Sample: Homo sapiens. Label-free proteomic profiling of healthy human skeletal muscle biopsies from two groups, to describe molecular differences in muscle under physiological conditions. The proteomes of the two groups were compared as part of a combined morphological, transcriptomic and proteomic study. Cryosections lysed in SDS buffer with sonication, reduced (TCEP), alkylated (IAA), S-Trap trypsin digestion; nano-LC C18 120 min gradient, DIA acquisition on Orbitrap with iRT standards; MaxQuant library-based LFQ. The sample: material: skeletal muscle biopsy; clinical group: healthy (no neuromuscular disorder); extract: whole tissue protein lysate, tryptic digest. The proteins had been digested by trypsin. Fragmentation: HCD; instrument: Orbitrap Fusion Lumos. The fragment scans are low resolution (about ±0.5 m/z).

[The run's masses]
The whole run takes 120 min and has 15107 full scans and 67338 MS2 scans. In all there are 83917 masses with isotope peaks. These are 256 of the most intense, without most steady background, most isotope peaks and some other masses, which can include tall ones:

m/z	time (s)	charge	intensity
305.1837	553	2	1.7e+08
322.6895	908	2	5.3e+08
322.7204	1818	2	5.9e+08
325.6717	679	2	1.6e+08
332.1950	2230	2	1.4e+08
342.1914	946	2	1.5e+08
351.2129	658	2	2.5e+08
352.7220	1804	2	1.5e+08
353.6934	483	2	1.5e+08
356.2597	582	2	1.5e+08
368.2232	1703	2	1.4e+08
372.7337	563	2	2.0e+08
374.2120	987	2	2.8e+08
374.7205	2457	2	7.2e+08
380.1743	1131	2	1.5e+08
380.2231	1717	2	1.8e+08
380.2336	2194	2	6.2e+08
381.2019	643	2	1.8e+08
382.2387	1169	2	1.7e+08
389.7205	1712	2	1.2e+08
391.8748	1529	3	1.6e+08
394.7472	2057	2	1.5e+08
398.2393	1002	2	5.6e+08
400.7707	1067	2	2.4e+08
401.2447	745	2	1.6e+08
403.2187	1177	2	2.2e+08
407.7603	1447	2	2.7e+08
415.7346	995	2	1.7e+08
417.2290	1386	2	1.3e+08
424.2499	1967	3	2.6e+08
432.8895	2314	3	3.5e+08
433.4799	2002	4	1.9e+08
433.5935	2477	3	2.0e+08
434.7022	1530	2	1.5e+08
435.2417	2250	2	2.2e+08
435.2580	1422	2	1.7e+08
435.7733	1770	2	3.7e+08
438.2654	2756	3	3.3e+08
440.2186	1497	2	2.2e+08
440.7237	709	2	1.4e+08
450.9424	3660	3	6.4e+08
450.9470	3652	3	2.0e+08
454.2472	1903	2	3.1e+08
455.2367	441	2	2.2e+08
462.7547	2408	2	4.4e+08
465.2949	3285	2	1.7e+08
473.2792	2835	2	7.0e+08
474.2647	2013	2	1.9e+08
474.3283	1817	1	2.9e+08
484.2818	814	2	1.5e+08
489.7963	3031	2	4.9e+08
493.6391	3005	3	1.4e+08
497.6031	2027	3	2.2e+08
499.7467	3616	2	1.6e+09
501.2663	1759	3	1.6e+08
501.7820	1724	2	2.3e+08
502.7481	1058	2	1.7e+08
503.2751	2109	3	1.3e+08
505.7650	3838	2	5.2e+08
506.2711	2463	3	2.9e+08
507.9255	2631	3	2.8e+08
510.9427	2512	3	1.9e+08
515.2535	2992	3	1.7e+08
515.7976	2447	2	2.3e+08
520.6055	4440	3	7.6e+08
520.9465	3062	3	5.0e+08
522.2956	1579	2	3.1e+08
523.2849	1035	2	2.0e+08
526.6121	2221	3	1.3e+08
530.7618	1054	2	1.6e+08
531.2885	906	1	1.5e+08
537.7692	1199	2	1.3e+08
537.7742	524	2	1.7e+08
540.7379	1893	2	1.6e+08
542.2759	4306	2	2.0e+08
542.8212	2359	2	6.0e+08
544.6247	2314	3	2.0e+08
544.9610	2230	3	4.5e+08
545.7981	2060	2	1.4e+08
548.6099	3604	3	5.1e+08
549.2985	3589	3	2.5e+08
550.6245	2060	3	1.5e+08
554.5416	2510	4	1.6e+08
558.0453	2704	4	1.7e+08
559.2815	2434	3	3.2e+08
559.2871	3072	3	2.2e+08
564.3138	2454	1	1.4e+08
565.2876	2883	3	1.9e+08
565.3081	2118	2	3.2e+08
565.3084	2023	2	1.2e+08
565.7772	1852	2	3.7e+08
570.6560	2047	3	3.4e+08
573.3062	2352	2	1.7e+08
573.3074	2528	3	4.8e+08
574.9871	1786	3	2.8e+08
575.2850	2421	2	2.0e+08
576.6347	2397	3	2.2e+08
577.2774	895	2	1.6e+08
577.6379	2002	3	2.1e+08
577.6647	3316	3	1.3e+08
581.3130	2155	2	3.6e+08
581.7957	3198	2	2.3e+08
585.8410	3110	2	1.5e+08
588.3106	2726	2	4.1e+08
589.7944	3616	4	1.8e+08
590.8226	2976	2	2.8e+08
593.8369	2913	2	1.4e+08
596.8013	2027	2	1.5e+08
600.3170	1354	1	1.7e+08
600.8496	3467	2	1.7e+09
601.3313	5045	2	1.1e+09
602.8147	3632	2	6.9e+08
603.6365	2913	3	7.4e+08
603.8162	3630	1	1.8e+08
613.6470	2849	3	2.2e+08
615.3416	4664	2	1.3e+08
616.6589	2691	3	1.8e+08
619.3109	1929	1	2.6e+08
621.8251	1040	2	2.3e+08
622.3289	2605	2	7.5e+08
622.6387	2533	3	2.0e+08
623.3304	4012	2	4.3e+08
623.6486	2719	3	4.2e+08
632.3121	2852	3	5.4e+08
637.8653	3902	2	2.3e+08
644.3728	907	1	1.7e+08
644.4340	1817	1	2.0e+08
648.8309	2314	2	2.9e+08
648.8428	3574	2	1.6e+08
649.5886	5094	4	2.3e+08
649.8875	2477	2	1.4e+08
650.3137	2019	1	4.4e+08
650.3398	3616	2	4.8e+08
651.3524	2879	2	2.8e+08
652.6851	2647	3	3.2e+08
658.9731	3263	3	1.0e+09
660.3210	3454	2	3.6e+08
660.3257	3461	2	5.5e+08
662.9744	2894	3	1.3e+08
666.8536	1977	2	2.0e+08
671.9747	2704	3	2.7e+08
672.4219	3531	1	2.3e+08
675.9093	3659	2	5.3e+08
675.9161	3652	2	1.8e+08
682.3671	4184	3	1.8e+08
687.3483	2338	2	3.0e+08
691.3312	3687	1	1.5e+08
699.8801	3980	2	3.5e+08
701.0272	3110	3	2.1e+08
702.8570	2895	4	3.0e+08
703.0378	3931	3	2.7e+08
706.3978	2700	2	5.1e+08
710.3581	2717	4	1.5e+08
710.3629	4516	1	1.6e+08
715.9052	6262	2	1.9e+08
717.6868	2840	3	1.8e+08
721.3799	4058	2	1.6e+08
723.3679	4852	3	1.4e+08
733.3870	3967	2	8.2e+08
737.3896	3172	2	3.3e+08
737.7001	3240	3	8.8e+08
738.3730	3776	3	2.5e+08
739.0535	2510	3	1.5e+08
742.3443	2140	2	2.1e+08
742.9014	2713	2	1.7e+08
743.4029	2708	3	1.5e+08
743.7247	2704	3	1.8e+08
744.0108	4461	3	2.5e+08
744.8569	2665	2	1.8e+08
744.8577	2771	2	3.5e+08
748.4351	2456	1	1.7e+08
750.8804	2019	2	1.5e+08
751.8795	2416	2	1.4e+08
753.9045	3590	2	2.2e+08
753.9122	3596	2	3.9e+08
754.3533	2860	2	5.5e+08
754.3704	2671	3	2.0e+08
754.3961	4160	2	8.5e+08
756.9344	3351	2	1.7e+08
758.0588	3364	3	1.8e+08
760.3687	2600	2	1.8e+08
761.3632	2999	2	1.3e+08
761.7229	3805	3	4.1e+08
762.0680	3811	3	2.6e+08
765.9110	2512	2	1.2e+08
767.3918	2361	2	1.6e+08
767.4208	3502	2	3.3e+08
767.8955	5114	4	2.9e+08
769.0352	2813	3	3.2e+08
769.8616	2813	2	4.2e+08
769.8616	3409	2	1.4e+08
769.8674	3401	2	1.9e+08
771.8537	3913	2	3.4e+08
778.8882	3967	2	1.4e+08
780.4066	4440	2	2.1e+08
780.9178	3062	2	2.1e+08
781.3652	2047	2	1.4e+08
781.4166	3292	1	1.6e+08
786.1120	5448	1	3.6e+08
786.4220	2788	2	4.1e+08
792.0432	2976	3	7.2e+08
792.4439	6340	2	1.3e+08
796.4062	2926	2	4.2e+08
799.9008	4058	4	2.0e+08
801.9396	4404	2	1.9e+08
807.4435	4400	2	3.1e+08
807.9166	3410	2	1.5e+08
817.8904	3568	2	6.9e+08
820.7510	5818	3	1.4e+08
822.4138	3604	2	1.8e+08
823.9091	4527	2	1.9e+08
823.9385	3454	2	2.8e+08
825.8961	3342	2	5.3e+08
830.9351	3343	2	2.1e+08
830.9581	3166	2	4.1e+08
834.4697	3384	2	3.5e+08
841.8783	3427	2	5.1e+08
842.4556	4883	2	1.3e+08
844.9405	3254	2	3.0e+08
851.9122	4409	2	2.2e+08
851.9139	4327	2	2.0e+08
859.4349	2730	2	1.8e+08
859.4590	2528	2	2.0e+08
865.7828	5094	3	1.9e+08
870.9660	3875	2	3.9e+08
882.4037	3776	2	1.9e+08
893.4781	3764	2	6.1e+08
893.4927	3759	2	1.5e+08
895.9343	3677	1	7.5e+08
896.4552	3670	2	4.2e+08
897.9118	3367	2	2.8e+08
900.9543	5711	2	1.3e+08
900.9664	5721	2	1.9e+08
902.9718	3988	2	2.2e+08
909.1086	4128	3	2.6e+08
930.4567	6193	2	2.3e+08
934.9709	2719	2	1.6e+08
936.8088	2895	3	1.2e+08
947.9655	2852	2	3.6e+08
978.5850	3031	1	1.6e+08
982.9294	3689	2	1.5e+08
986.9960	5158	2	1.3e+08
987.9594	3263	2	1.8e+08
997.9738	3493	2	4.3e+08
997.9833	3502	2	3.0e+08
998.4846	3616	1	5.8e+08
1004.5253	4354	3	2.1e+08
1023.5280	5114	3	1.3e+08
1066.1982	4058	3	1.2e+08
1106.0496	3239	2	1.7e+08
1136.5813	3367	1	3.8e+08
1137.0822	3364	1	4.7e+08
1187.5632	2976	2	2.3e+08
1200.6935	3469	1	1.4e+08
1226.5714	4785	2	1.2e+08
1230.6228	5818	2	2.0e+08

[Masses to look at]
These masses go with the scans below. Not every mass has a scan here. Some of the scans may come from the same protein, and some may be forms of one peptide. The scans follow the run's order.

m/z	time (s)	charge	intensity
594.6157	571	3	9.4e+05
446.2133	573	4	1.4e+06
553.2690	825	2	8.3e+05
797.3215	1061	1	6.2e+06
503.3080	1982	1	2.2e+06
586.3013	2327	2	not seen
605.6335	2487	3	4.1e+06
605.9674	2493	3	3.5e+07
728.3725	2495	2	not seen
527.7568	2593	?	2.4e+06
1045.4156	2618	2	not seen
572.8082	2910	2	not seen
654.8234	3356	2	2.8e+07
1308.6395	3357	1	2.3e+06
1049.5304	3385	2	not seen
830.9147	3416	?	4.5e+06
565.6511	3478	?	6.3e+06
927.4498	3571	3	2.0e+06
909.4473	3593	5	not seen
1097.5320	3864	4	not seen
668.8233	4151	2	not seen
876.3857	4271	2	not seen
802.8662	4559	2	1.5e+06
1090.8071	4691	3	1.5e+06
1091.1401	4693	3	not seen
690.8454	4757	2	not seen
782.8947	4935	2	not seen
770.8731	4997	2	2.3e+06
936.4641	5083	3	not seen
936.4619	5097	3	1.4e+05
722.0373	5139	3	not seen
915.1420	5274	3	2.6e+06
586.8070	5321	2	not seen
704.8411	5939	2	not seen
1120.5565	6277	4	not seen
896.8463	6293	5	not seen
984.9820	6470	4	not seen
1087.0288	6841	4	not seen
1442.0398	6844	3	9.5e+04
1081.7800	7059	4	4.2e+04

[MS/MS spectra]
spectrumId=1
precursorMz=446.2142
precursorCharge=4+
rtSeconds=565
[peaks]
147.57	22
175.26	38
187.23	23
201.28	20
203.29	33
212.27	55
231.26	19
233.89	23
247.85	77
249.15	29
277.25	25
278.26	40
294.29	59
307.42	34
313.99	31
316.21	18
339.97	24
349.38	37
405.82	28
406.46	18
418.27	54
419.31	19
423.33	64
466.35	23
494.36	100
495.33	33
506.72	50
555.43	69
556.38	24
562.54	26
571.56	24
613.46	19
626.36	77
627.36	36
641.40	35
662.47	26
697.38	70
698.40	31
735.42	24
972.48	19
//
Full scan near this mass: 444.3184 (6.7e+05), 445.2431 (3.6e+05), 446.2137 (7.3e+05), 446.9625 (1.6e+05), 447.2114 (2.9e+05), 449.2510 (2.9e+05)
First choice: RHEAFESDLAAHQDR - 99%
Protein: Alpha-actinin-3 (ACTN3, Q08043)
Fragment matches: 494.36: b4 | 626.36: y5 | 247.85: b4^2 | 697.38: y6 | 555.43: y4 | 423.33: b3 | 294.29: b2 | 212.27: b3^2 | 418.27: y3 | 506.72: y9^2 | 278.26: y4^2 | 175.26: y1 | 349.38: y6^2 | 627.36: y5 isotope | 641.40: b5 | 495.33: b4 isotope | 313.99: y5^2 | 698.40: y6 isotope | 405.82: y7^2 | 562.54: y10-18^2 | 277.25: b2-17 | 556.38: y4 isotope | 571.56: y10^2 | 466.35: a4 | 147.57: b2^2 | 972.48: b8 | 419.31: y3 isotope | 613.46: a5

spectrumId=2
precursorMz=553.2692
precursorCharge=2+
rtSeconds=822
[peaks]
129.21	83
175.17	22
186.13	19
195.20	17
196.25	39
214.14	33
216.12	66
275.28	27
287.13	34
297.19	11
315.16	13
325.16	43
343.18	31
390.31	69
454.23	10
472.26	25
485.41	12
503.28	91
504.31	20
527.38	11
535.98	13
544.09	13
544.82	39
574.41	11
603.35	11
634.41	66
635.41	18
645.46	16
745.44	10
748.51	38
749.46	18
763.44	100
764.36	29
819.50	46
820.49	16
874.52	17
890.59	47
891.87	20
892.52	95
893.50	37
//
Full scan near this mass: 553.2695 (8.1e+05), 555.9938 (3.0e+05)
First choice: [Formyl]-GKEEMLSQR - 80% / GK[Formyl]EEMLSQR - 5%
Protein: Alpha-actinin-3 (ACTN3, Q08043)
Fragment matches, assuming the first: 763.44: y6 | 892.52: y7 | 503.28: y4 | 390.31: y3 | 634.41: y5 | 325.16: b3-18 | 196.25: b2-18 | 893.50: y7 isotope | 214.14: b2 | 343.18: b3 | 764.36: y6 isotope | 472.26: b4 | 175.17: y1 | 504.31: y4 isotope | 186.13: a2 | 635.41: y5 isotope | 874.52: y7-18 | 315.16: a3 | 485.41: y4-18 | 603.35: b5 | 745.44: y6-18 | 454.23: b4-18

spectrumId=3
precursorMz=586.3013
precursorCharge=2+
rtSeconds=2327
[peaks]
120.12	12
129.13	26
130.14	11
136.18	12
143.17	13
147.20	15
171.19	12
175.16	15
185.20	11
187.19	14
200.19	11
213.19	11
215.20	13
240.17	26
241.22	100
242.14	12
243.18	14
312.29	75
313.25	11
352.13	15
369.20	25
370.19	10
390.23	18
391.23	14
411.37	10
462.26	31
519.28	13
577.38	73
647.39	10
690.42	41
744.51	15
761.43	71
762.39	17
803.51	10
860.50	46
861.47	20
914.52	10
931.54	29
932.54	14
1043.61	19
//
First choice: [Formyl]-VLAVNQENEK - 85%
Protein: Alpha-actinin-3 (ACTN3, Q08043)
Fragment matches: 241.22: b2 | 312.29: b3 | 577.38: p-18^2 | 761.43: y6 | 860.50: y7 | 931.54: y8 | 129.13: y1-18 | 861.47: y7 isotope | 390.23: y3 | 762.39: y6 isotope | 147.20: y1 | 932.54: y8 isotope | 519.28: y4 | 213.19: a2 | 914.52: y8-17 | 411.37: b4 | 647.39: y5

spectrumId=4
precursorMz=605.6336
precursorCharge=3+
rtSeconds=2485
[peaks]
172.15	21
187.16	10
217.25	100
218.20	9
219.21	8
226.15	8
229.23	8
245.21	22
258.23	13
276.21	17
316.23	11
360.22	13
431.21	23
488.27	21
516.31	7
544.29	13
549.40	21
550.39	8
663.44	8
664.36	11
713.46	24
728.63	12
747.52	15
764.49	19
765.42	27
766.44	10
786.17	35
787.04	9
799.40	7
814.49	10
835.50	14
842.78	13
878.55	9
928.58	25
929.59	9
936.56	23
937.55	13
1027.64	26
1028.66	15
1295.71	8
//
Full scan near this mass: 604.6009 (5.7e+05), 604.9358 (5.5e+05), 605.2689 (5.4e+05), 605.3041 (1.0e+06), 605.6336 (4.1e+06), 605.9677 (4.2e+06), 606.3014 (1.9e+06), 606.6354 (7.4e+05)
First choice: MLDAEDIVNTPKPDEK - 99%
Protein: Alpha-actinin-3 (ACTN3, Q08043)
Fragment matches: 217.25: a2 | 786.17: y14^2 | 1027.64: y9 | 928.58: y8 | 713.46: y6 | 431.21: b4 | 245.21: b2 | 488.27: y4 | 276.21: y2 | 1028.66: y9 isotope | 842.78: y15^2 | 360.22: b3 | 258.23: y2-18 | 728.63: y13^2 | 664.36: b12^2 | 814.49: y7 | 929.59: y8 isotope

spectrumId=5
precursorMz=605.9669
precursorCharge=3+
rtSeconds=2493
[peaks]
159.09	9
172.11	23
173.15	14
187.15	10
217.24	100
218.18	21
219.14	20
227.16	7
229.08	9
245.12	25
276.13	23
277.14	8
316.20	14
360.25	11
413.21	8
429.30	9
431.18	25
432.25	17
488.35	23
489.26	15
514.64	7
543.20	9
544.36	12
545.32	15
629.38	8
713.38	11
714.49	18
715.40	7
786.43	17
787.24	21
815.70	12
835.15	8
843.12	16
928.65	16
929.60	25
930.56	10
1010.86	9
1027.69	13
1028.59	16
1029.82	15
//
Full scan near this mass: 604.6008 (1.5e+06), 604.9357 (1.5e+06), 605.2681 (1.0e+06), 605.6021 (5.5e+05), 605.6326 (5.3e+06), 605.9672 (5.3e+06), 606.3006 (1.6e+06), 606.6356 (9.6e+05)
First choice: MLDAEDIVN[Deamidated]TPKPDEK - 35% / MLDAEDIVNTPKPDEK at M+1 - 35%
Protein: Alpha-actinin-3 (ACTN3, Q08043), if the peptide is right
Fragment matches, assuming the first: 217.24: a2 | 245.12: b2 | 929.60: y8 | 431.18: b4 | 276.13: y2 | 488.35: y4 | 786.43: y14^2 | 1028.59: y9 | 843.12: y15^2 | 360.25: b3 | 713.38: y6 or b13^2 | 930.56: y8 isotope | 413.21: b4-18 | 227.16: b2-18 | 514.64: y9^2

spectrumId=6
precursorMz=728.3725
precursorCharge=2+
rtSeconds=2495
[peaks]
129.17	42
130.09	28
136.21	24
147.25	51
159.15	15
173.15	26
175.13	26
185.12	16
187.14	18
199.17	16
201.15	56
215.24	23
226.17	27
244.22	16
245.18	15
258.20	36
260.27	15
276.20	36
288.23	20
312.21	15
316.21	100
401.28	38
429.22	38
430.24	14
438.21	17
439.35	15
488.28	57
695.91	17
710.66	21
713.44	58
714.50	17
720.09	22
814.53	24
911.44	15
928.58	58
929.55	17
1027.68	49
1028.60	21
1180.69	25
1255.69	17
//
Against scan 4, the neutral mass is about 359.15 Da lighter. Shared peaks include scan 4's y2, y4, y6, y7, y8 and y9.
First choice: AEDIVNTPKPDEK - 99%
Protein: Alpha-actinin-3 (ACTN3, Q08043)
Fragment matches: 316.21: b3 | 713.44: y6 | 928.58: y8 | 488.28: y4 | 201.15: b2 | 147.25: y1 | 1027.68: y9 | 129.17: y1-18 | 401.28: a4 | 429.22: b4 | 276.20: y2 | 258.20: y2-18 | 173.15: a2 | 1180.69: b11 | 814.53: y7 | 1028.60: y9 isotope | 288.23: a3 | 1255.69: y11 | 929.55: y8 isotope | 714.50: y6 isotope | 430.24: b4 isotope

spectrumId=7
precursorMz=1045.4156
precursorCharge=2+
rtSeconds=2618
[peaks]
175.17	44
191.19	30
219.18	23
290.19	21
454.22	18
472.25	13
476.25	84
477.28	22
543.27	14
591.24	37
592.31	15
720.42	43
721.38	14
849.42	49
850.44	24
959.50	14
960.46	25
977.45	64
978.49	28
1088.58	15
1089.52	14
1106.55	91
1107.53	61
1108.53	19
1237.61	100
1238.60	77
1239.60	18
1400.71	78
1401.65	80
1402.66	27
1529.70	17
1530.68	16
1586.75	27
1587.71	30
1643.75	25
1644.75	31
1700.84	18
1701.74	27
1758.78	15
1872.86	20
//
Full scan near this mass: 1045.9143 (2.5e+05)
First choice: FAGGGGGGEYMEQEEDWDR - 99%
Protein: Alpha-actinin-3 (ACTN3, Q08043)
Fragment matches: 1237.61: y9 | 1106.55: y8 | 476.25: y3 | 1401.65: y10 isotope | 1400.71: y10 | 1238.60: y9 isotope | 977.45: y7 | 1107.53: y8 isotope | 849.42: y6 | 175.17: y1 | 720.42: y5 | 591.24: y4 | 1644.75: y13 isotope | 1587.71: y12 isotope | 191.19: a2 | 978.49: y7 isotope | 1586.75: y12 | 960.46: y7-17 | 1643.75: y13 | 850.44: y6 isotope | 219.18: b2 | 477.28: y3 isotope | 290.19: y2 | 1700.84: y14 | 1529.70: y11 | 1530.68: y11 isotope | 592.31: y4 isotope | 1088.58: y8-18 | 543.27: b8-18 | 959.50: y7-18 | 721.38: y5 isotope

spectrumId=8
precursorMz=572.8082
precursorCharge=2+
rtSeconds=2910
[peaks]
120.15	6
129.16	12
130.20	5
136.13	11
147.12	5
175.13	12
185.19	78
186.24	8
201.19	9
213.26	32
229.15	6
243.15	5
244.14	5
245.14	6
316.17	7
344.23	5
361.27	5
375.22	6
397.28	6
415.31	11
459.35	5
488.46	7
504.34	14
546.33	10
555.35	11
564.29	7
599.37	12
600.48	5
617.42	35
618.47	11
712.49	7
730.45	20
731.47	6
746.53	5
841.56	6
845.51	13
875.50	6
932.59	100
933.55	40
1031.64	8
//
First choice: LVSDIANAWR - 99%
Protein: Alpha-actinin-3 (ACTN3, Q08043)
Fragment matches: 932.59: y8 | 185.19: a2 | 933.55: y8 isotope | 617.42: y5 | 213.26: b2 | 730.45: y6 | 845.51: y7 | 175.13: y1 | 599.37: b6 | 415.31: b4 | 618.47: y5 isotope | 546.33: y4 | 1031.64: y9 | 712.49: y6-18 | 731.47: y6 isotope | 397.28: b4-18 | 344.23: y2-17 | 361.27: y2 | 600.48: b6 isotope

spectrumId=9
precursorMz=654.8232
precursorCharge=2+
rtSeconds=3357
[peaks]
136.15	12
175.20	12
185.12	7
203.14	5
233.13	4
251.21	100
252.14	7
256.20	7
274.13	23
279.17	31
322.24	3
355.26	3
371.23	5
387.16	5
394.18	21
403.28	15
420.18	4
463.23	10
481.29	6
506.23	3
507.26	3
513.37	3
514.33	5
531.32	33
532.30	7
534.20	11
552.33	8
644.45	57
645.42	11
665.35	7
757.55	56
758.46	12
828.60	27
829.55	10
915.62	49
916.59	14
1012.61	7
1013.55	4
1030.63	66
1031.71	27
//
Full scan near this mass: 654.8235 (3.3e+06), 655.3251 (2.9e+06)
First choice: DYDSALLQEVR - 99%
Protein: Alpha-actinin-3 (ACTN3, Q08043)
Fragment matches: 251.21: a2 | 1030.63: y9 | 644.45: y5 | 757.55: y6 | 915.62: y8 | 531.32: y4 | 279.17: b2 | 1031.71: y9 isotope | 828.60: y7 | 274.13: y2 | 394.18: b3 | 403.28: y3 | 916.59: y8 isotope | 136.15: Imm-Y | 758.46: y6 isotope | 175.20: y1 | 645.42: y5 isotope | 534.20: b5-18 | 829.55: y7 isotope | 463.23: b4-18 | 552.33: b5 | 256.20: y2-18 | 532.30: y4 isotope | 665.35: b6 | 1012.61: y9-18 | 481.29: b4 | 514.33: y4-17 | 513.37: y4-18

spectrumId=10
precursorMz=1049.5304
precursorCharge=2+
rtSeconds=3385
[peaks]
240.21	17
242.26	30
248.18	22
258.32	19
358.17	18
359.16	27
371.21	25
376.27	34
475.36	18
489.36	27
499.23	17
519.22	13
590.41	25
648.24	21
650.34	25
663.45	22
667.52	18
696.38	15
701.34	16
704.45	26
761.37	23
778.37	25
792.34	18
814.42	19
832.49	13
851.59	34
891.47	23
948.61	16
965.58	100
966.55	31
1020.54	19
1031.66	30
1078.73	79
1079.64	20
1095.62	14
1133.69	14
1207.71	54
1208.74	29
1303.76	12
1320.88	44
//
First choice: IQEKC[Trioxidation]QLEINFNTLQTK - 90%
Protein: Alpha-actinin-3 (ACTN3, Q08043)
Fragment matches: 965.58: y8 | 1078.73: y9 | 1207.71: y10 | 1320.88: y11 | 376.27: y3 | 851.59: y7 | 966.55: y8 isotope | 242.26: b2 | 1208.74: y10 isotope | 359.16: y3-17 | 489.36: y4 | 704.45: y6 | 371.21: b3 | 650.34: b5 | 590.41: y5 | 778.37: b6 | 761.37: b6-17 | 891.47: b7 | 248.18: y2 | 1079.64: y9 isotope | 1020.54: b8 | 358.17: y3-18 | 499.23: b4 | 948.61: y8-17 | 1133.69: b9 | 1303.76: y11-17

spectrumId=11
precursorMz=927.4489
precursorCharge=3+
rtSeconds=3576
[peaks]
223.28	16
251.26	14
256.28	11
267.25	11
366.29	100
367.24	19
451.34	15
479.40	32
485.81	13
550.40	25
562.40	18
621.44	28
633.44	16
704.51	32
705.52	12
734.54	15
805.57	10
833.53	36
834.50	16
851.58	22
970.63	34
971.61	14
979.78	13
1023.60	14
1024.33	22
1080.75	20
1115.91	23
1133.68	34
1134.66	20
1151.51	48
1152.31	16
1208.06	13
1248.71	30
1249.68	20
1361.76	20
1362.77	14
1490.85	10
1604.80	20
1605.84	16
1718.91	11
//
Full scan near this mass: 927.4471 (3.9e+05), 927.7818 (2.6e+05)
First choice: VEHIAALAQELN[Deamidated]ELDYHEAASVNSR - 70% / VEHIAALAQ[Deamidated]ELNELDYHEAASVNSR - 20%
Protein: Alpha-actinin-3 (ACTN3, Q08043)
Fragment matches, assuming the first: 366.29: b3 | 1151.51: y21^2 | 833.53: y8 | 1133.68: y10 | 970.63: y9 | 704.51: y7 | 479.40: b4 | 1248.71: y11 | 621.44: b6 | 550.40: b5 | 1115.91: y20^2 | 1024.33: y18^2 | 1361.76: y12 | 1134.66: y10 isotope | 1249.68: y11 isotope | 1080.75: y19^2 | 367.24: b3 isotope | 562.40: y5 | 633.44: y6 | 834.50: y8 isotope | 734.54: b7 | 451.34: a4 | 971.61: y9 isotope | 1362.77: y12 isotope | 1208.06: y22^2 | 485.81: y9^2 | 979.78: y17-18^2 | 705.52: y7 isotope | 1718.91: y15 | 1490.85: y13 | 805.57: b8

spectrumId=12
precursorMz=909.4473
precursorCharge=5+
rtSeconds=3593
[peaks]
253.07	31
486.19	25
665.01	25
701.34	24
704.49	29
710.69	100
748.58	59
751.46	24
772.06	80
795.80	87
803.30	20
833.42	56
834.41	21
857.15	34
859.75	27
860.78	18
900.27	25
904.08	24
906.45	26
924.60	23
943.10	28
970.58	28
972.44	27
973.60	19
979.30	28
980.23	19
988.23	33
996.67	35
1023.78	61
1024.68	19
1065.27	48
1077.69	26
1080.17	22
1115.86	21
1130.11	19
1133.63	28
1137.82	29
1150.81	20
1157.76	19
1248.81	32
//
First choice: RHEAFESDLAAHQDRVEHIAALAQELNELDYHEAASVNSR at M+1 - 50% / RHEAFESDLAAHQDRVEHIAALAQELN[Deamidated]ELDYHEAASVNSR - 15% / RHEAFESDLAAHQDR[Deamidated]VEHIAALAQELNELDYHEAASVNSR - 5% / RHEAFESDLAAHQ[Deamidated]DRVEHIAALAQELNELDYHEAASVNSR - 5%
Protein: Alpha-actinin-3 (ACTN3, Q08043), if the peptide is right
Fragment matches, assuming the first: 795.80: b21^3 | 772.06: b20^3 | 1023.78: y18^2 | 833.42: y8 | 1065.27: b18^2 | 996.67: b17^2 | 857.15: b23^3 | 988.23: y17^2 | 1248.81: y11 | 704.49: y7 | 970.58: y9 | 1133.63: y10 | 979.30: y26^3 or y17-18^2 | 859.75: y15^2 | 972.44: b8 | 1080.17: y19^2 | 834.41: y8 isotope | 1115.86: y20^2 | 803.30: y14^2 | 973.60: b8 isotope

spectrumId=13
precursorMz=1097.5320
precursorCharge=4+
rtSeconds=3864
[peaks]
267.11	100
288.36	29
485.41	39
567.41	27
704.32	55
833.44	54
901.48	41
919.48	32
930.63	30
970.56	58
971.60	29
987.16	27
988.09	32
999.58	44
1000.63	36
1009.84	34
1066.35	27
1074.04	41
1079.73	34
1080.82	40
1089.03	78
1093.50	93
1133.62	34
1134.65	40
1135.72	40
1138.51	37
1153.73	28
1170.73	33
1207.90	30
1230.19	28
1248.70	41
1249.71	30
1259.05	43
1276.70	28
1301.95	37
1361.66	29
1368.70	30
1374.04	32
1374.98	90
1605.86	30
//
First choice: HEAFESDLAAHQDRVEHIAALAQELNELDYHEAASVNSR at M+1 - 70% / HEAFESDLAAHQDRVEHIAALAQELN[Deamidated]ELDYHEAASVNSR - 10% / HEAFESDLAAHQDRVEHIAALAQ[Deamidated]ELNELDYHEAASVNSR - 5%
Protein: Alpha-actinin-3 (ACTN3, Q08043)
Fragment matches, assuming the first: 267.11: b2 | 970.56: y9 | 704.32: y7 | 833.44: y8 | 1248.70: y11 | 485.41: b4 | 1133.62: y10 | 988.09: y17^2 | 1374.04: y37^3 | 1207.90: y22^2 | 1249.71: y11 isotope | 971.60: y9 isotope | 1361.66: y12 | 987.16: b17^2 | 567.41: y10^2

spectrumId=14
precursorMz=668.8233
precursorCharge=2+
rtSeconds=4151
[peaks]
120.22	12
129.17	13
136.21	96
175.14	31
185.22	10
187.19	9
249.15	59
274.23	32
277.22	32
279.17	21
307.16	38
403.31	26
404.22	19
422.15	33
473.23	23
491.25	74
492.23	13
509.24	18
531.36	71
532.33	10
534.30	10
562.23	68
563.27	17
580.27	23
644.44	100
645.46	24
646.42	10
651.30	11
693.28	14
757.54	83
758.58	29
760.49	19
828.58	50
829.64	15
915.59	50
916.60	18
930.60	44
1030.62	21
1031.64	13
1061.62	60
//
Relative to scan 9, the neutral mass is about 28.00 Da heavier. Recurring here: that scan's y2, y3, y4, y5, y6, y7, y8 and y9. Shifted by that mass: that scan's b2 to 307.16, b3 to 422.15, b4 to 509.24, b5 to 580.27, b6 to 693.28.
First choice: [Formyl]-DYDSALLQEVR - 85%
Protein: Alpha-actinin-3 (ACTN3, Q08043)
Fragment matches: 644.44: y5 | 136.21: Imm-Y | 757.54: y6 | 491.25: b4-18 | 531.36: y4 | 562.23: b5-18 | 828.58: y7 | 915.59: y8 | 307.16: b2 | 422.15: b3 | 274.23: y2 | 175.14: y1 | 758.58: y6 isotope | 403.31: y3 | 645.46: y5 isotope | 580.27: b5 | 279.17: a2 | 1030.62: y9 | 509.24: b4 | 916.60: y8 isotope | 563.27: b5-18 isotope | 829.64: y7 isotope | 693.28: b6 | 492.23: b4-18 isotope | 1031.64: y9 isotope | 532.33: y4 isotope

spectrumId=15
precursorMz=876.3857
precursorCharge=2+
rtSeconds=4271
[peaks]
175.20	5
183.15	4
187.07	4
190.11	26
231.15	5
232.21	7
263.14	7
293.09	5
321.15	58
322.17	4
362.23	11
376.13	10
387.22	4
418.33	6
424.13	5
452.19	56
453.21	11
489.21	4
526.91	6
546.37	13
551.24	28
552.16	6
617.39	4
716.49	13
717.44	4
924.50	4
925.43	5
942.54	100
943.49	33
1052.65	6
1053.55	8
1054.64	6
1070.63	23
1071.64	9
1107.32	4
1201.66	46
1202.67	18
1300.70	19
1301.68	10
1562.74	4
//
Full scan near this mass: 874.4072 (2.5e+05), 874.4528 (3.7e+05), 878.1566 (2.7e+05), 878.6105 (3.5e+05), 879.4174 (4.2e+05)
First choice: [Acetyl]-M[Oxidation]MMVMQPEGLGAGEGR - 95%
Protein: Alpha-actinin-3 (ACTN3, Q08043)
Fragment matches: 942.54: y10 | 321.15: b2 | 452.19: b3 | 1201.66: y12 | 943.49: y10 isotope | 551.24: b4 | 190.11: b1 | 1070.63: y11 | 1300.70: y13 | 1202.67: y12 isotope | 716.49: y8 | 546.37: y6 | 453.21: b3 isotope | 1301.68: y13 isotope | 1071.64: y11 isotope | 1053.55: y11-17 | 232.21: y2 | 526.91: y11-18^2 | 418.33: y4 | 552.16: b4 isotope | 1052.65: y11-18 | 1054.64: y11-17 isotope | 925.43: y10-17 | 293.09: a2 | 175.20: y1 | 424.13: a3 | 1562.74: y15 | 717.44: y8 isotope | 924.50: y10-18 | 489.21: y5

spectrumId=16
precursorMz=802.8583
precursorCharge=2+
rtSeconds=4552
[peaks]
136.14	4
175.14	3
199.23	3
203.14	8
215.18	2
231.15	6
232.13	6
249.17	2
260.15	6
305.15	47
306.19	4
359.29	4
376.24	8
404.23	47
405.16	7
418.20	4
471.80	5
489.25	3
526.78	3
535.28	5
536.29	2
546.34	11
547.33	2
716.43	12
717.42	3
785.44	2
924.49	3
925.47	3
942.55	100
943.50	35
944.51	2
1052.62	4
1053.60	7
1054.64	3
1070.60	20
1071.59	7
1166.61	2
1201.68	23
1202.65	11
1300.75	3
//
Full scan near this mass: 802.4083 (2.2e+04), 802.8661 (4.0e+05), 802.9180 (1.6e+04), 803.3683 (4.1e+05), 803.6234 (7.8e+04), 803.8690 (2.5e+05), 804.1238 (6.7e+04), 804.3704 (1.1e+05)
Relative to scan 15, the neutral mass is about 147.05 Da lighter. The peaks in common include scan 15's y4, y5, y6, y8, y10, y11, y12 and y13. Shifted by that mass: that scan's b3 to 305.15 (b2 here), b4 to 404.23 (b3 here).
First choice: [Acetyl]-MMVMQPEGLGAGEGR - 90%
Protein: Alpha-actinin-3 (ACTN3, Q08043)
Fragment matches: 942.55: y10 | 404.23: b3 | 305.15: b2 | 943.50: y10 isotope | 1201.68: y12 | 1070.60: y11 | 716.43: y8 | 1202.65: y12 isotope | 546.34: y6 | 376.24: a3 | 1053.60: y11-17 | 1071.59: y11 isotope | 405.16: b3 isotope | 232.13: y2 | 471.80: y10^2 | 535.28: b4 | 1052.62: y11-18 | 418.20: y4 | 1300.75: y13 | 925.47: y10-17 | 489.25: y5 | 717.42: y8 isotope | 175.14: y1 | 924.49: y10-18 | 526.78: y11-18^2 | 1054.64: y11-17 isotope | 547.33: y6 isotope | 215.18: y2-17 | 536.29: b4 isotope

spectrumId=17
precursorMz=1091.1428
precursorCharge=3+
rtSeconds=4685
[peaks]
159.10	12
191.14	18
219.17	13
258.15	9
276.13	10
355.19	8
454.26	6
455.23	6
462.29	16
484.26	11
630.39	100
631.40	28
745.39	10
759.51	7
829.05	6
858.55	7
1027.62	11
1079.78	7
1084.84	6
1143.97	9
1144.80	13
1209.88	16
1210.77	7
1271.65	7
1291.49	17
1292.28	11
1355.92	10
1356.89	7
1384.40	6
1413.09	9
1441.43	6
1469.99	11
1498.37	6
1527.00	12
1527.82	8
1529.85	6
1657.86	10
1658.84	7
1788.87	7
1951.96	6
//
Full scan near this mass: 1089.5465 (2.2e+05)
First choice: FAGGGGGGEYMEQ[Deamidated]EEDWDRDLLLDPAWEK - 65%
Protein: Alpha-actinin-3 (ACTN3, Q08043), if the peptide is right
Fragment matches: 630.39: y5 | 631.40: y5 isotope | 191.14: a2 | 1291.49: y20^2 | 462.29: y3 | 1209.88: y19^2 | 1144.80: y18^2 | 219.17: b2 | 1527.00: y27^2 | 159.10: Imm-W | 1469.99: y25^2 | 276.13: y2 or b3 | 745.39: y6 | 1355.92: y11 or y21^2 | 1413.09: y23^2 | 258.15: b3-18 or y2-18 | 858.55: y7 | 829.05: y13^2

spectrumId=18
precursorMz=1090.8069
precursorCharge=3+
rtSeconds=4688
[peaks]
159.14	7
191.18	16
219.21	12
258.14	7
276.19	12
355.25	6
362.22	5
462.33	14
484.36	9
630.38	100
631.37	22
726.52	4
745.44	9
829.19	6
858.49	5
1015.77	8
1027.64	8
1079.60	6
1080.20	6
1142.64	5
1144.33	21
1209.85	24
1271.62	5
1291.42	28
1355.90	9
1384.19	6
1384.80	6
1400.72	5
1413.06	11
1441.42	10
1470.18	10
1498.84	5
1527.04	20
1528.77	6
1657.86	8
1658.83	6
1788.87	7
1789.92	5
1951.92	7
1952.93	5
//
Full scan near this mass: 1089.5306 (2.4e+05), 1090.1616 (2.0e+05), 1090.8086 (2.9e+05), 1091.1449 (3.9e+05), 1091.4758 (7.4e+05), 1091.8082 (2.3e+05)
First choice: FAGGGGGGEYMEQEEDWDRDLLLDPAWEK - 90%
Protein: Alpha-actinin-3 (ACTN3, Q08043)
Fragment matches: 630.38: y5 | 1291.42: y20^2 | 1209.85: y19^2 | 631.37: y5 isotope | 1144.33: y18^2 | 1527.04: y27^2 | 191.18: a2 | 462.33: y3 | 219.21: b2 | 276.19: y2 or b3 | 1413.06: y23^2 | 1441.42: y24^2 | 745.44: y6 | 1355.90: y11 or y21^2 | 1027.64: b19-18^2 | 1015.77: y16^2 | 159.14: Imm-W | 829.19: y13^2 | 1384.19: y22^2 | 1079.60: y17^2 | 858.49: y7 | 362.22: a5

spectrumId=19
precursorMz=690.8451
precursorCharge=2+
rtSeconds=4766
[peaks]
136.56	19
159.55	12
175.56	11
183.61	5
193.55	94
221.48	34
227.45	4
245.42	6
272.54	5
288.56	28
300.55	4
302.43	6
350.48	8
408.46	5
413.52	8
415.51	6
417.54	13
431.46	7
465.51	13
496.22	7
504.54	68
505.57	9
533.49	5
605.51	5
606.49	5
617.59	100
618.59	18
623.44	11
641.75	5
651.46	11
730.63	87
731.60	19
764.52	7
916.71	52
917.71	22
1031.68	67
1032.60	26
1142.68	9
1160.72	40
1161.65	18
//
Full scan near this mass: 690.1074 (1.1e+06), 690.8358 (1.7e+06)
First choice: GYEDWLLSEIR - 99%
Protein: Alpha-actinin-3 (ACTN3, Q08043)
Fragment matches: 617.59: y5 | 193.55: a2 | 730.63: y6 | 504.54: y4 | 1031.68: y8 | 916.71: y7 | 1160.72: y9 | 221.48: b2 | 288.56: y2 | 1032.60: y8 isotope | 917.71: y7 isotope | 136.56: Imm-Y | 731.60: y6 isotope | 1161.65: y9 isotope | 618.59: y5 isotope | 417.54: y3 | 465.51: b4 | 159.55: Imm-W | 623.44: a5 | 651.46: b5 | 175.56: y1 | 505.57: y4 isotope | 1142.68: y9-18 | 350.48: b3 | 764.52: b6 | 300.55: y5-18^2

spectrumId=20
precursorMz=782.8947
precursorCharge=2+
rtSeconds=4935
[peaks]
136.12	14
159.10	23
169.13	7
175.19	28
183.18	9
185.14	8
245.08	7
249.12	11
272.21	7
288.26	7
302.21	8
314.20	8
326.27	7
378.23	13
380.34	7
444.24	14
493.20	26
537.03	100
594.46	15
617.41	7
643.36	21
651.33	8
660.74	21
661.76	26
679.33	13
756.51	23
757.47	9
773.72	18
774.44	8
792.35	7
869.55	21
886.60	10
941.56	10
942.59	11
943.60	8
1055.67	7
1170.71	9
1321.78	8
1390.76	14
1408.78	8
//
First choice: [Formyl]-GYEDWLLSEIRR - 85%
Protein: Alpha-actinin-3 (ACTN3, Q08043)
Fragment matches: 537.03: y8^2 | 175.19: y1 | 493.20: b4 | 756.51: y6-17 | 159.10: Imm-W | 869.55: y7-17 | 643.36: y5-17 | 594.46: y9^2 | 1390.76: b11 | 444.24: y3 or y7^2 | 136.12: Imm-Y | 378.23: b3 | 679.33: b5 | 249.12: b2 | 886.60: y7 | 757.47: y6-17 isotope | 1170.71: y9-17 | 651.33: a5 | 314.20: y2-17 | 1055.67: y8-17 | 792.35: b6

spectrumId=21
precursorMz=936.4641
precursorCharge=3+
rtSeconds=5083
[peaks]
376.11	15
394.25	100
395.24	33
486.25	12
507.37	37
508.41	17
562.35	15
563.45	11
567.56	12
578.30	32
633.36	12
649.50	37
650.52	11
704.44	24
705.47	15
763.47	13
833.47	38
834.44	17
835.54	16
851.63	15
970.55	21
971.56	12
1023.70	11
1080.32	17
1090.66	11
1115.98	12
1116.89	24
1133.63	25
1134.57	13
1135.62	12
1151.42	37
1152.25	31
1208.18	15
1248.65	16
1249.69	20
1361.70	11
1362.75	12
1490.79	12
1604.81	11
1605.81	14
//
First choice: [Formyl]-VEHIAALAQELNELDYHEAASVNSR - 90%
Protein: Alpha-actinin-3 (ACTN3, Q08043)
Fragment matches: 394.25: b3 | 833.47: y8 | 507.37: b4 | 1151.42: y21^2 | 649.50: b6 | 395.24: b3 isotope | 578.30: b5 | 1133.63: y10 | 704.44: y7 | 970.55: y9 | 508.41: b4 isotope | 1080.32: y19^2 | 834.44: y8 isotope | 1248.65: y11 | 376.11: y3 | 562.35: y5 | 1134.57: y10 isotope | 1115.98: y20^2 | 971.56: y9 isotope | 1490.79: y13 | 567.56: y10^2 or y15-18^3 | 633.36: y6 | 1362.75: y12 isotope | 650.52: b6 isotope | 1361.70: y12 | 1604.81: y14 | 1090.66: b10 | 1023.70: y18^2

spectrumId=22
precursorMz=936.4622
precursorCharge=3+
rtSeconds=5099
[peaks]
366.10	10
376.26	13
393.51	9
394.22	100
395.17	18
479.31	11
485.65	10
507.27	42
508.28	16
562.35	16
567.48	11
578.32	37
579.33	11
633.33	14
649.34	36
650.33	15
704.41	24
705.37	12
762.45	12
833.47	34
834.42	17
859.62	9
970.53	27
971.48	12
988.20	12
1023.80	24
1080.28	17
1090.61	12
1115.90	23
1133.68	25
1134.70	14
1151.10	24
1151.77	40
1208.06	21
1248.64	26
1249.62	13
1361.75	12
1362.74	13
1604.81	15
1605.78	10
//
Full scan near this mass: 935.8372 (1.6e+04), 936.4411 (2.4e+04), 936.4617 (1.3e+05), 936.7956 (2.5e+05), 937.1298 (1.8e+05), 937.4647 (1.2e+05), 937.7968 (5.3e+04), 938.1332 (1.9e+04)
Same precursor as scan 21 and at about the same time. Shared peaks include that scan's y10, y11, y12, y14, y18^2, y19^2, y20^2 and y21^2.
First choice: [Formyl]-VEHIAALAQELNELDYHEAASVNSR - 90%
Protein: Alpha-actinin-3 (ACTN3, Q08043)
Fragment matches: 394.22: b3 | 507.27: b4 | 578.32: b5 | 649.34: b6 | 833.47: y8 or b8 | 970.53: y9 | 1248.64: y11 | 1133.68: y10 | 704.41: y7 | 1023.80: y18^2 | 1151.10: y21^2 | 1115.90: y20^2 | 395.17: b3 isotope | 1080.28: y19^2 | 562.35: y5 | 508.28: b4 isotope | 650.33: b6 isotope | 1604.81: y14 | 633.33: y6 | 1134.70: y10 isotope | 1249.62: y11 isotope | 376.26: y3 | 705.37: y7 isotope | 988.20: y17^2 or b17^2 | 1361.75: y12 | 971.48: y9 isotope | 1090.61: b10 | 762.45: b7 | 579.33: b5 isotope | 567.48: y10^2 or y15-18^3 | 479.31: a4 | 1605.78: y14 isotope | 859.62: y15^2

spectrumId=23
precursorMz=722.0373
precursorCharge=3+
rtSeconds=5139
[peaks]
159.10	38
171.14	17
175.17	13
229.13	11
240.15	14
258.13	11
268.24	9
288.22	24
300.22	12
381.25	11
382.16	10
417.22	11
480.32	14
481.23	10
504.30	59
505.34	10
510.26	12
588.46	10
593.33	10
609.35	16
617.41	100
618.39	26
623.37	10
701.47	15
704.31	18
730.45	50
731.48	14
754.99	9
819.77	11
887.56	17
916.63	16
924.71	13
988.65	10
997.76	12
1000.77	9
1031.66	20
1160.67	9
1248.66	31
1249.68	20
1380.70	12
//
Relative to scan 19, this peptide measures about 783.41 Da heavier. Shared peaks include that scan's y2, y3, y4, y5, y6, y7, y8 and y9. Moved by the same mass: scan 19's b4 to 1248.66 (b11 here).
First choice: GLEQVEKGYEDWLLSEIR - 99%
Protein: Alpha-actinin-3 (ACTN3, Q08043)
Fragment matches: 617.41: y5 | 504.30: y4 | 730.45: y6 | 159.10: Imm-W | 1248.66: b11 | 618.39: y5 isotope | 288.22: y2 | 1031.66: y8 | 1249.68: b11 isotope | 171.14: b2 | 916.63: y7 | 731.48: y6 isotope | 175.17: y1 | 1380.70: y11 | 510.26: b5-17 | 300.22: b3 | 997.76: y16^2 | 417.22: y3 | 819.77: y13^2 | 505.34: y4 isotope | 988.65: y16-18^2 | 754.99: y12^2 | 1160.67: y9

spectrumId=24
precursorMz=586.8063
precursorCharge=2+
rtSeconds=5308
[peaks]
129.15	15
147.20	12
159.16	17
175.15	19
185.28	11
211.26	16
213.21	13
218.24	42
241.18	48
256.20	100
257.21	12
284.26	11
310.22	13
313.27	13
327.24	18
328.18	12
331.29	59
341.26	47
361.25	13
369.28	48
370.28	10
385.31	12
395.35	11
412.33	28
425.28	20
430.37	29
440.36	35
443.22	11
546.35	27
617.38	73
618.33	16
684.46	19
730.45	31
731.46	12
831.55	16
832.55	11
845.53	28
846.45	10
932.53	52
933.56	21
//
Compared with scan 8, the neutral mass is about 28.00 Da heavier. Recurring here: that scan's y1, y2, y4, y5, y6, y7 and y8. Moved by the same mass: scan 8's b2 to 241.18, b4 to 443.22.
First choice: [Formyl]-LVSDIANAWR - 80%
Protein: Alpha-actinin-3 (ACTN3, Q08043), if the peptide is right
Fragment matches: 617.38: y5 | 932.53: y8 | 241.18: b2 | 730.45: y6 | 845.53: y7 | 546.35: y4 | 933.56: y8 isotope | 425.28: b4-18 | 175.15: y1 | 159.16: Imm-W | 618.33: y5 isotope | 310.22: b3-18 | 213.21: a2 | 361.25: y2 | 731.46: y6 isotope | 443.22: b4 | 846.45: y7 isotope

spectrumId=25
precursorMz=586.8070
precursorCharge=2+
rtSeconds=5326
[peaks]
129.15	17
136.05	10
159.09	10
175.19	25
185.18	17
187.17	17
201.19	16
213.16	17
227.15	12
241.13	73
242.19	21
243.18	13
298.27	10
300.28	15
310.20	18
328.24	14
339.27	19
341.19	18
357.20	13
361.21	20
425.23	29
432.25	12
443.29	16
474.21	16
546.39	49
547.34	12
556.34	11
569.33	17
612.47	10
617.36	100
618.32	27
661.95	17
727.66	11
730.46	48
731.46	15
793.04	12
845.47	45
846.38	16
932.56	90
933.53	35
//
Relative to scan 8, the neutral mass is about 28.00 Da heavier. Shared peaks include scan 8's y1, y2, y4, y5, y6, y7 and y8. Moved by the same mass: scan 8's b2 to 241.13, b4 to 443.29.
First choice: [Formyl]-LVSDIANAWR - 85%
Protein: Alpha-actinin-3 (ACTN3, Q08043)
Fragment matches: 617.36: y5 | 932.56: y8 | 241.13: b2 | 546.39: y4 | 730.46: y6 | 845.47: y7 | 933.53: y8 isotope | 425.23: b4-18 | 618.32: y5 isotope | 175.19: y1 | 361.21: y2 | 310.20: b3-18 | 213.16: a2 | 443.29: b4 | 846.38: y7 isotope | 731.46: y6 isotope | 300.28: a3 | 328.24: b3 | 547.34: y4 isotope | 432.25: y3 | 556.34: b5 | 159.09: Imm-W

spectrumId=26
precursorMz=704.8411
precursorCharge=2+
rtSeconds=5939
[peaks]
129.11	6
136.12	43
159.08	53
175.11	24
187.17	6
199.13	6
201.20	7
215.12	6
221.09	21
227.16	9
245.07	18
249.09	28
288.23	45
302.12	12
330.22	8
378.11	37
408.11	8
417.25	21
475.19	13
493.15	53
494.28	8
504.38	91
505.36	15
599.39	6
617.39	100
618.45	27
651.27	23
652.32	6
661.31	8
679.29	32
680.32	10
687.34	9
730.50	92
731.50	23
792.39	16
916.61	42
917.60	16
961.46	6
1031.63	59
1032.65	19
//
Relative to scan 19, the neutral mass is about 27.99 Da heavier. Shared peaks include scan 19's y1, y2, y3, y4, y5, y6, y7 and y8. Shifted by that mass: that scan's b2 to 249.09, b3 to 378.11, b4 to 493.15, b5 to 679.29, b6 to 792.39.
First choice: [Formyl]-GYEDWLLSEIR - 90%
Protein: Alpha-actinin-3 (ACTN3, Q08043)
Fragment matches: 617.39: y5 | 730.50: y6 | 504.38: y4 | 1031.63: y8 | 493.15: b4 | 159.08: Imm-W | 288.23: y2 | 136.12: Imm-Y | 916.61: y7 | 378.11: b3 | 679.29: b5 | 249.09: b2 | 618.45: y5 isotope | 175.11: y1 | 731.50: y6 isotope | 651.27: a5 | 221.09: a2 | 417.25: y3 | 1032.65: y8 isotope | 792.39: b6 | 917.60: y7 isotope | 505.36: y4 isotope | 475.19: b4-18 | 680.32: b5 isotope | 494.28: b4 isotope | 661.31: b5-18 | 599.39: y5-18

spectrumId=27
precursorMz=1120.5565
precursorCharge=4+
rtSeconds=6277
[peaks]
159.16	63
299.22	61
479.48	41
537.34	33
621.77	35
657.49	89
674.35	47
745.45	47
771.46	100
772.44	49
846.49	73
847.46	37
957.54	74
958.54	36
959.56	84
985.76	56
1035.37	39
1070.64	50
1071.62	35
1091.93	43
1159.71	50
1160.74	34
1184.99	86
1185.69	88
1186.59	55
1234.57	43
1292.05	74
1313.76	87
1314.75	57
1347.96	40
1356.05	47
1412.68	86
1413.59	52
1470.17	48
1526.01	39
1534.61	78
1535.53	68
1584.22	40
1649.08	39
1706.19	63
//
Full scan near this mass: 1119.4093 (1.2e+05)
First choice: RAAPFNNWLDGAVEDLQDVWLVHSVEETQSLLTAHDQFK - 99%
Protein: Alpha-actinin-3 (ACTN3, Q08043)
Fragment matches: 771.46: b7 | 657.49: b6 or b12^2 | 1185.69: b10 | 1313.76: b12 | 1412.68: y24^2 or b13 | 1184.99: y20^2 | 959.56: y8 | 1534.61: y26^2 | 957.54: b8 | 1292.05: y22^2 | 846.49: y7 | 159.16: Imm-W | 299.22: b3 | 1314.75: b12 isotope | 985.76: y17^2 | 1186.59: b10 isotope | 1070.64: b9 | 1159.71: y10 | 772.44: b7 isotope | 1470.17: y25^2 | 745.45: y6 | 674.35: y5 | 1356.05: y23^2 | 1091.93: y19^2 | 1234.57: y21^2 | 479.48: b8^2 | 1584.22: y27^2 | 847.46: y7 isotope | 958.54: b8 isotope | 1071.62: b9 isotope | 1160.74: y10 isotope | 537.34: y4

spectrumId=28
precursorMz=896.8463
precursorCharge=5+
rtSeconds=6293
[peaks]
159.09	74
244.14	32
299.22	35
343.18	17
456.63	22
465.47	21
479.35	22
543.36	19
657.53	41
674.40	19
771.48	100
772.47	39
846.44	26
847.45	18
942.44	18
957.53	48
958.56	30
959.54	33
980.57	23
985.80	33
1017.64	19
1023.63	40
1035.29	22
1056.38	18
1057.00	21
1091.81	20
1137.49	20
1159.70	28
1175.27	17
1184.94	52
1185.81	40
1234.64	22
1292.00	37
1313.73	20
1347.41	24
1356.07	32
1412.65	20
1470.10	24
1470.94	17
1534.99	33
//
First choice: RAAPFNNWLDGAVEDLQDVWLVHSVEETQ[Deamidated]SLLTAHDQFK - 45% / RAAPFNNWLDGAVEDLQDVWLVHSVEETQSLLTAHDQFK at M+1 - 35% / RAAPFNNWLDGAVEDLQ[Deamidated]DVWLVHSVEETQSLLTAHDQFK - 5%
Protein: Alpha-actinin-3 (ACTN3, Q08043)
Fragment matches, assuming the first: 771.48: b7 | 159.09: Imm-W | 1184.94: y20^2 | 957.53: b8 | 657.53: b12^2 or b6 | 1023.63: y26^3 | 772.47: b7 isotope | 1292.00: y22^2 | 299.22: b3 | 959.54: y8 | 1534.99: y26^2 | 1356.07: y23^2 | 958.56: b8 isotope | 1159.70: y10 | 846.44: y7 | 1347.41: y23-18^2 | 1470.10: y25^2 | 980.57: y25^3 | 1234.64: y21^2 | 479.35: b8^2 | 1313.73: b12 | 674.40: y5 | 543.36: b5 | 847.45: y7 isotope | 1056.38: b19^2 | 942.44: y24^3 or y8-17

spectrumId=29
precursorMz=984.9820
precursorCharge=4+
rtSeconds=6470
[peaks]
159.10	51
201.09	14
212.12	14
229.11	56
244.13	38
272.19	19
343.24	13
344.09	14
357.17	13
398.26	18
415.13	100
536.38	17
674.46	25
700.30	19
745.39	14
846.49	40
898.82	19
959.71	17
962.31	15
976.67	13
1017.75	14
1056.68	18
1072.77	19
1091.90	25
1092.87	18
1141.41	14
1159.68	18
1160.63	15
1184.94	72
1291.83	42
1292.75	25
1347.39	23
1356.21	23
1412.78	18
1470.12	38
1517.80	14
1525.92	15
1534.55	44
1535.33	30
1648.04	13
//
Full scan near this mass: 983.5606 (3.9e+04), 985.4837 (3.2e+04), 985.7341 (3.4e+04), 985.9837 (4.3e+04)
Relative to scan 27, this peptide measures about 542.30 Da lighter. Shared peaks include scan 27's y7, y8, y10, y19^2, y20^2, y22^2, y25^2 and y26^2. Moved by the same mass: scan 27's b7 to 229.11 (b2 here), b8 to 415.13 (b3 here).
First choice: NNWLDGAVEDLQDVWLVHSVEETQSLLTAHDQFK - 99%
Protein: Alpha-actinin-3 (ACTN3, Q08043)
Fragment matches: 415.13: b3 | 1184.94: y20^2 | 229.11: b2 | 159.10: Imm-W | 1534.55: y26^2 | 1291.83: y22^2 | 846.49: y7 | 1470.12: y25^2 | 674.46: y5 | 1091.90: y19^2 | 1072.77: y9 | 700.30: b6 | 1159.68: y10 | 1056.68: y27^3 | 398.26: b3-17 | 959.71: y8 | 1160.63: y10 isotope | 745.39: y6 | 201.09: a2 | 212.12: b2-17 or y3^2 | 1517.80: y13 | 976.67: y17-18^2 | 1648.04: y29^2

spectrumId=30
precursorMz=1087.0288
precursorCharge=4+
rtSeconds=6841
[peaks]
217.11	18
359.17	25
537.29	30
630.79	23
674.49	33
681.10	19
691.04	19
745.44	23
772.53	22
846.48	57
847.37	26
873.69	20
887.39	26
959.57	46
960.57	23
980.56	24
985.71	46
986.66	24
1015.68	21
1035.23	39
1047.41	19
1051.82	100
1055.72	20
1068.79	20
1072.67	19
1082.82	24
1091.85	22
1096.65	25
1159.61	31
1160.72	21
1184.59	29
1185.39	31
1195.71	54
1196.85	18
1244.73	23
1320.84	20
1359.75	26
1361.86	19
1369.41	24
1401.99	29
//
First choice: AAPFNNWLDGAVEDLQDVWLVHSVEETQSLLTAHDQFK with a sodium ion in place of a proton (+21.982 Da) (unlocalised) - 40%
Protein: Alpha-actinin-3 (ACTN3, Q08043), if the peptide is right
Fragment matches: 846.48: y7 | 985.71: y17^2 | 959.57: y8 | 1035.23: y18^2 | 674.49: y5 | 1159.61: y10 | 537.29: y4 | 1401.99: y36^3 | 1184.59: y20^2 | 847.37: y7 isotope | 1369.41: y35^3 | 1244.73: y32^3 | 960.57: y8 isotope | 745.44: y6 | 1091.85: y19^2 | 1160.72: y10 isotope | 873.69: y15^2 | 1072.67: y9

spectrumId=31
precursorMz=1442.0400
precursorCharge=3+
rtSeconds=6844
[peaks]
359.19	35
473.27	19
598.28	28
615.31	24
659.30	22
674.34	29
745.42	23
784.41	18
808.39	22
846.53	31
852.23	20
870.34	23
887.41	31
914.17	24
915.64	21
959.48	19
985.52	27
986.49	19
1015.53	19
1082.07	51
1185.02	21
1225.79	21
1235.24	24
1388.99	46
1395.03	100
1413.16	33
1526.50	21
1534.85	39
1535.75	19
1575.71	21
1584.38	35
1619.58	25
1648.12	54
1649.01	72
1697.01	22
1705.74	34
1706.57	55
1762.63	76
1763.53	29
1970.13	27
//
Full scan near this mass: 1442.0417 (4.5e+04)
Relative to scan 27, the neutral mass is about 155.10 Da lighter. The peaks in common include that scan's y5, y6, y7, y8, y17^2, y20^2, y26^2 and y27^2.
First choice: AAPFNNWLDGAVEDLQ[Deamidated]DVWLVHSVEETQSLLTAHDQFK - 65%
Protein: Alpha-actinin-3 (ACTN3, Q08043), if the peptide is right
Fragment matches: 1395.03: y36^3 | 1762.63: y31^2 | 1648.12: y29^2 | 1388.99: y12 | 1534.85: y26^2 | 1584.38: y27^2 | 1705.74: y30^2 | 1413.16: y24^2 | 846.53: y7 | 674.34: y5 | 598.28: b6-17 | 985.52: y17^2 | 1970.13: y17 | 1619.58: y28^2 | 615.31: b6 | 745.42: y6 | 1697.01: y30-18^2 | 1185.02: y20^2 | 1575.71: y27-18^2 or y27-17^2 | 473.27: a5 | 959.48: y8 | 784.41: b7-17 or y20-18^3

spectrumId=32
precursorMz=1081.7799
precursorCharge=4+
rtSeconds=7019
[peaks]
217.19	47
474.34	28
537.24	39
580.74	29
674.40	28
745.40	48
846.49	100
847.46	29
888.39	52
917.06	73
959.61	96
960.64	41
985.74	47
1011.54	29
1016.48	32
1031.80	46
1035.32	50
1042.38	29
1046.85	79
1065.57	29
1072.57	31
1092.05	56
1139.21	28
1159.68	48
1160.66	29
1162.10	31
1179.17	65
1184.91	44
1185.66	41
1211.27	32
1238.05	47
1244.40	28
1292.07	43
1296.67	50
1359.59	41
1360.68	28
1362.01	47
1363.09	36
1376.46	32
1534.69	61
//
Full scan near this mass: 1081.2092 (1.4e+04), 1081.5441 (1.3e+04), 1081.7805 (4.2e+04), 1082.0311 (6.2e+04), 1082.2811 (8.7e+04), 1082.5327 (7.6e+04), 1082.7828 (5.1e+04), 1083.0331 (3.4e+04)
First choice: AAPFNNWLDGAVEDLQDVWLVHSVEETQ[Deamidated]SLLTAHDQFK - 40% / AAPFNNWLDGAVEDLQDVWLVHSVEETQSLLTAHDQFK at M+1 - 30%
Protein: Alpha-actinin-3 (ACTN3, Q08043), if the peptide is right
Fragment matches, assuming the first: 846.49: y7 | 959.61: y8 | 1534.69: y26^2 | 1092.05: y19^2 | 745.40: y6 | 1159.68: y10 | 1184.91: y20^2 | 1292.07: y22^2 | 960.64: y8 isotope | 537.24: y4 | 1072.57: y9 | 847.46: y7 isotope | 1160.66: y10 isotope | 1011.54: b9-18 | 580.74: y10^2 | 674.40: y5

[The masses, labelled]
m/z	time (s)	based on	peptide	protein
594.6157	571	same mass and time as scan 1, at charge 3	RHEAFESDLAAHQDR	ACTN3
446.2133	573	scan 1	RHEAFESDLAAHQDR	ACTN3
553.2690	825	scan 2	[Formyl]-GKEEMLSQR (site uncertain)	ACTN3
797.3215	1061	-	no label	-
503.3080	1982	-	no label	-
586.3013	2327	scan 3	[Formyl]-VLAVNQENEK	ACTN3
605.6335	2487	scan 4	MLDAEDIVNTPKPDEK	ACTN3
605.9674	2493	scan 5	MLDAEDIVN[Deamidated]TPKPDEK (only a guess)	ACTN3, if the peptide is right
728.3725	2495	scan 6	AEDIVNTPKPDEK	ACTN3
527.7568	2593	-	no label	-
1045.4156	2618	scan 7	FAGGGGGGEYMEQEEDWDR	ACTN3
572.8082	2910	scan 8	LVSDIANAWR	ACTN3
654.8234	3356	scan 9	DYDSALLQEVR	ACTN3
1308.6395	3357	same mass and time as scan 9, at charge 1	DYDSALLQEVR	ACTN3
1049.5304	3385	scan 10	IQEKC[Trioxidation]QLEINFNTLQTK	ACTN3
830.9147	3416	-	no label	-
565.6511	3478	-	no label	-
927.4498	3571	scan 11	VEHIAALAQELN[Deamidated]ELDYHEAASVNSR (site uncertain)	ACTN3
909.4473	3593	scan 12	RHEAFESDLAAHQDRVEHIAALAQELNELDYHEAASVNSR at M+1 (uncertain)	ACTN3, if the peptide is right
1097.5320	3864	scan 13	HEAFESDLAAHQDRVEHIAALAQELNELDYHEAASVNSR at M+1 (modification uncertain)	ACTN3
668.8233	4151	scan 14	[Formyl]-DYDSALLQEVR	ACTN3
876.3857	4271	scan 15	[Acetyl]-M[Oxidation]MMVMQPEGLGAGEGR	ACTN3
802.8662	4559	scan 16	[Acetyl]-MMVMQPEGLGAGEGR	ACTN3
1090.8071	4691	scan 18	FAGGGGGGEYMEQEEDWDRDLLLDPAWEK	ACTN3
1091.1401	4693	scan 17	FAGGGGGGEYMEQ[Deamidated]EEDWDRDLLLDPAWEK (uncertain)	ACTN3, if the peptide is right
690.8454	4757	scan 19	GYEDWLLSEIR	ACTN3
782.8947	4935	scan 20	[Formyl]-GYEDWLLSEIRR	ACTN3
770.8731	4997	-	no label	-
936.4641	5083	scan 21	[Formyl]-VEHIAALAQELNELDYHEAASVNSR	ACTN3
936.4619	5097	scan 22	[Formyl]-VEHIAALAQELNELDYHEAASVNSR	ACTN3
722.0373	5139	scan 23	GLEQVEKGYEDWLLSEIR	ACTN3
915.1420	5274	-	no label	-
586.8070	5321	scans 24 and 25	[Formyl]-LVSDIANAWR	ACTN3
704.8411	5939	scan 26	[Formyl]-GYEDWLLSEIR	ACTN3
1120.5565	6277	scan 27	RAAPFNNWLDGAVEDLQDVWLVHSVEETQSLLTAHDQFK	ACTN3
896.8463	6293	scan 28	RAAPFNNWLDGAVEDLQDVWLVHSVEETQ[Deamidated]SLLTAHDQFK (modification uncertain)	ACTN3
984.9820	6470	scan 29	NNWLDGAVEDLQDVWLVHSVEETQSLLTAHDQFK	ACTN3
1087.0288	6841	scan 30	AAPFNNWLDGAVEDLQDVWLVHSVEETQSLLTAHDQFK with a sodium ion in place of a proton (+21.982 Da); the site is not settled (only a guess)	ACTN3, if the peptide is right
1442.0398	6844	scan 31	AAPFNNWLDGAVEDLQ[Deamidated]DVWLVHSVEETQSLLTAHDQFK (uncertain)	ACTN3, if the peptide is right
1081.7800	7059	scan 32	AAPFNNWLDGAVEDLQDVWLVHSVEETQ[Deamidated]SLLTAHDQFK (only a guess)	ACTN3, if the peptide is right

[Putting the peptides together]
- Scans 1, 2, 3, 4, 6, 7, 8, 9, 10, 11, 13, 14, 15, 16, 18, 19, 20, 21, 22, 23, 25, 26, 27, 28 and 29: 19 peptides of Alpha-actinin-3 (ACTN3, Q08043). These scans cover residues 1-45, 235-250, 279-288, 342-358, 374-402, 426-445, 450-489 and 531-569 of its 901 residues. Scans 5, 12, 17, 24, 30, 31 and 32 may belong here too.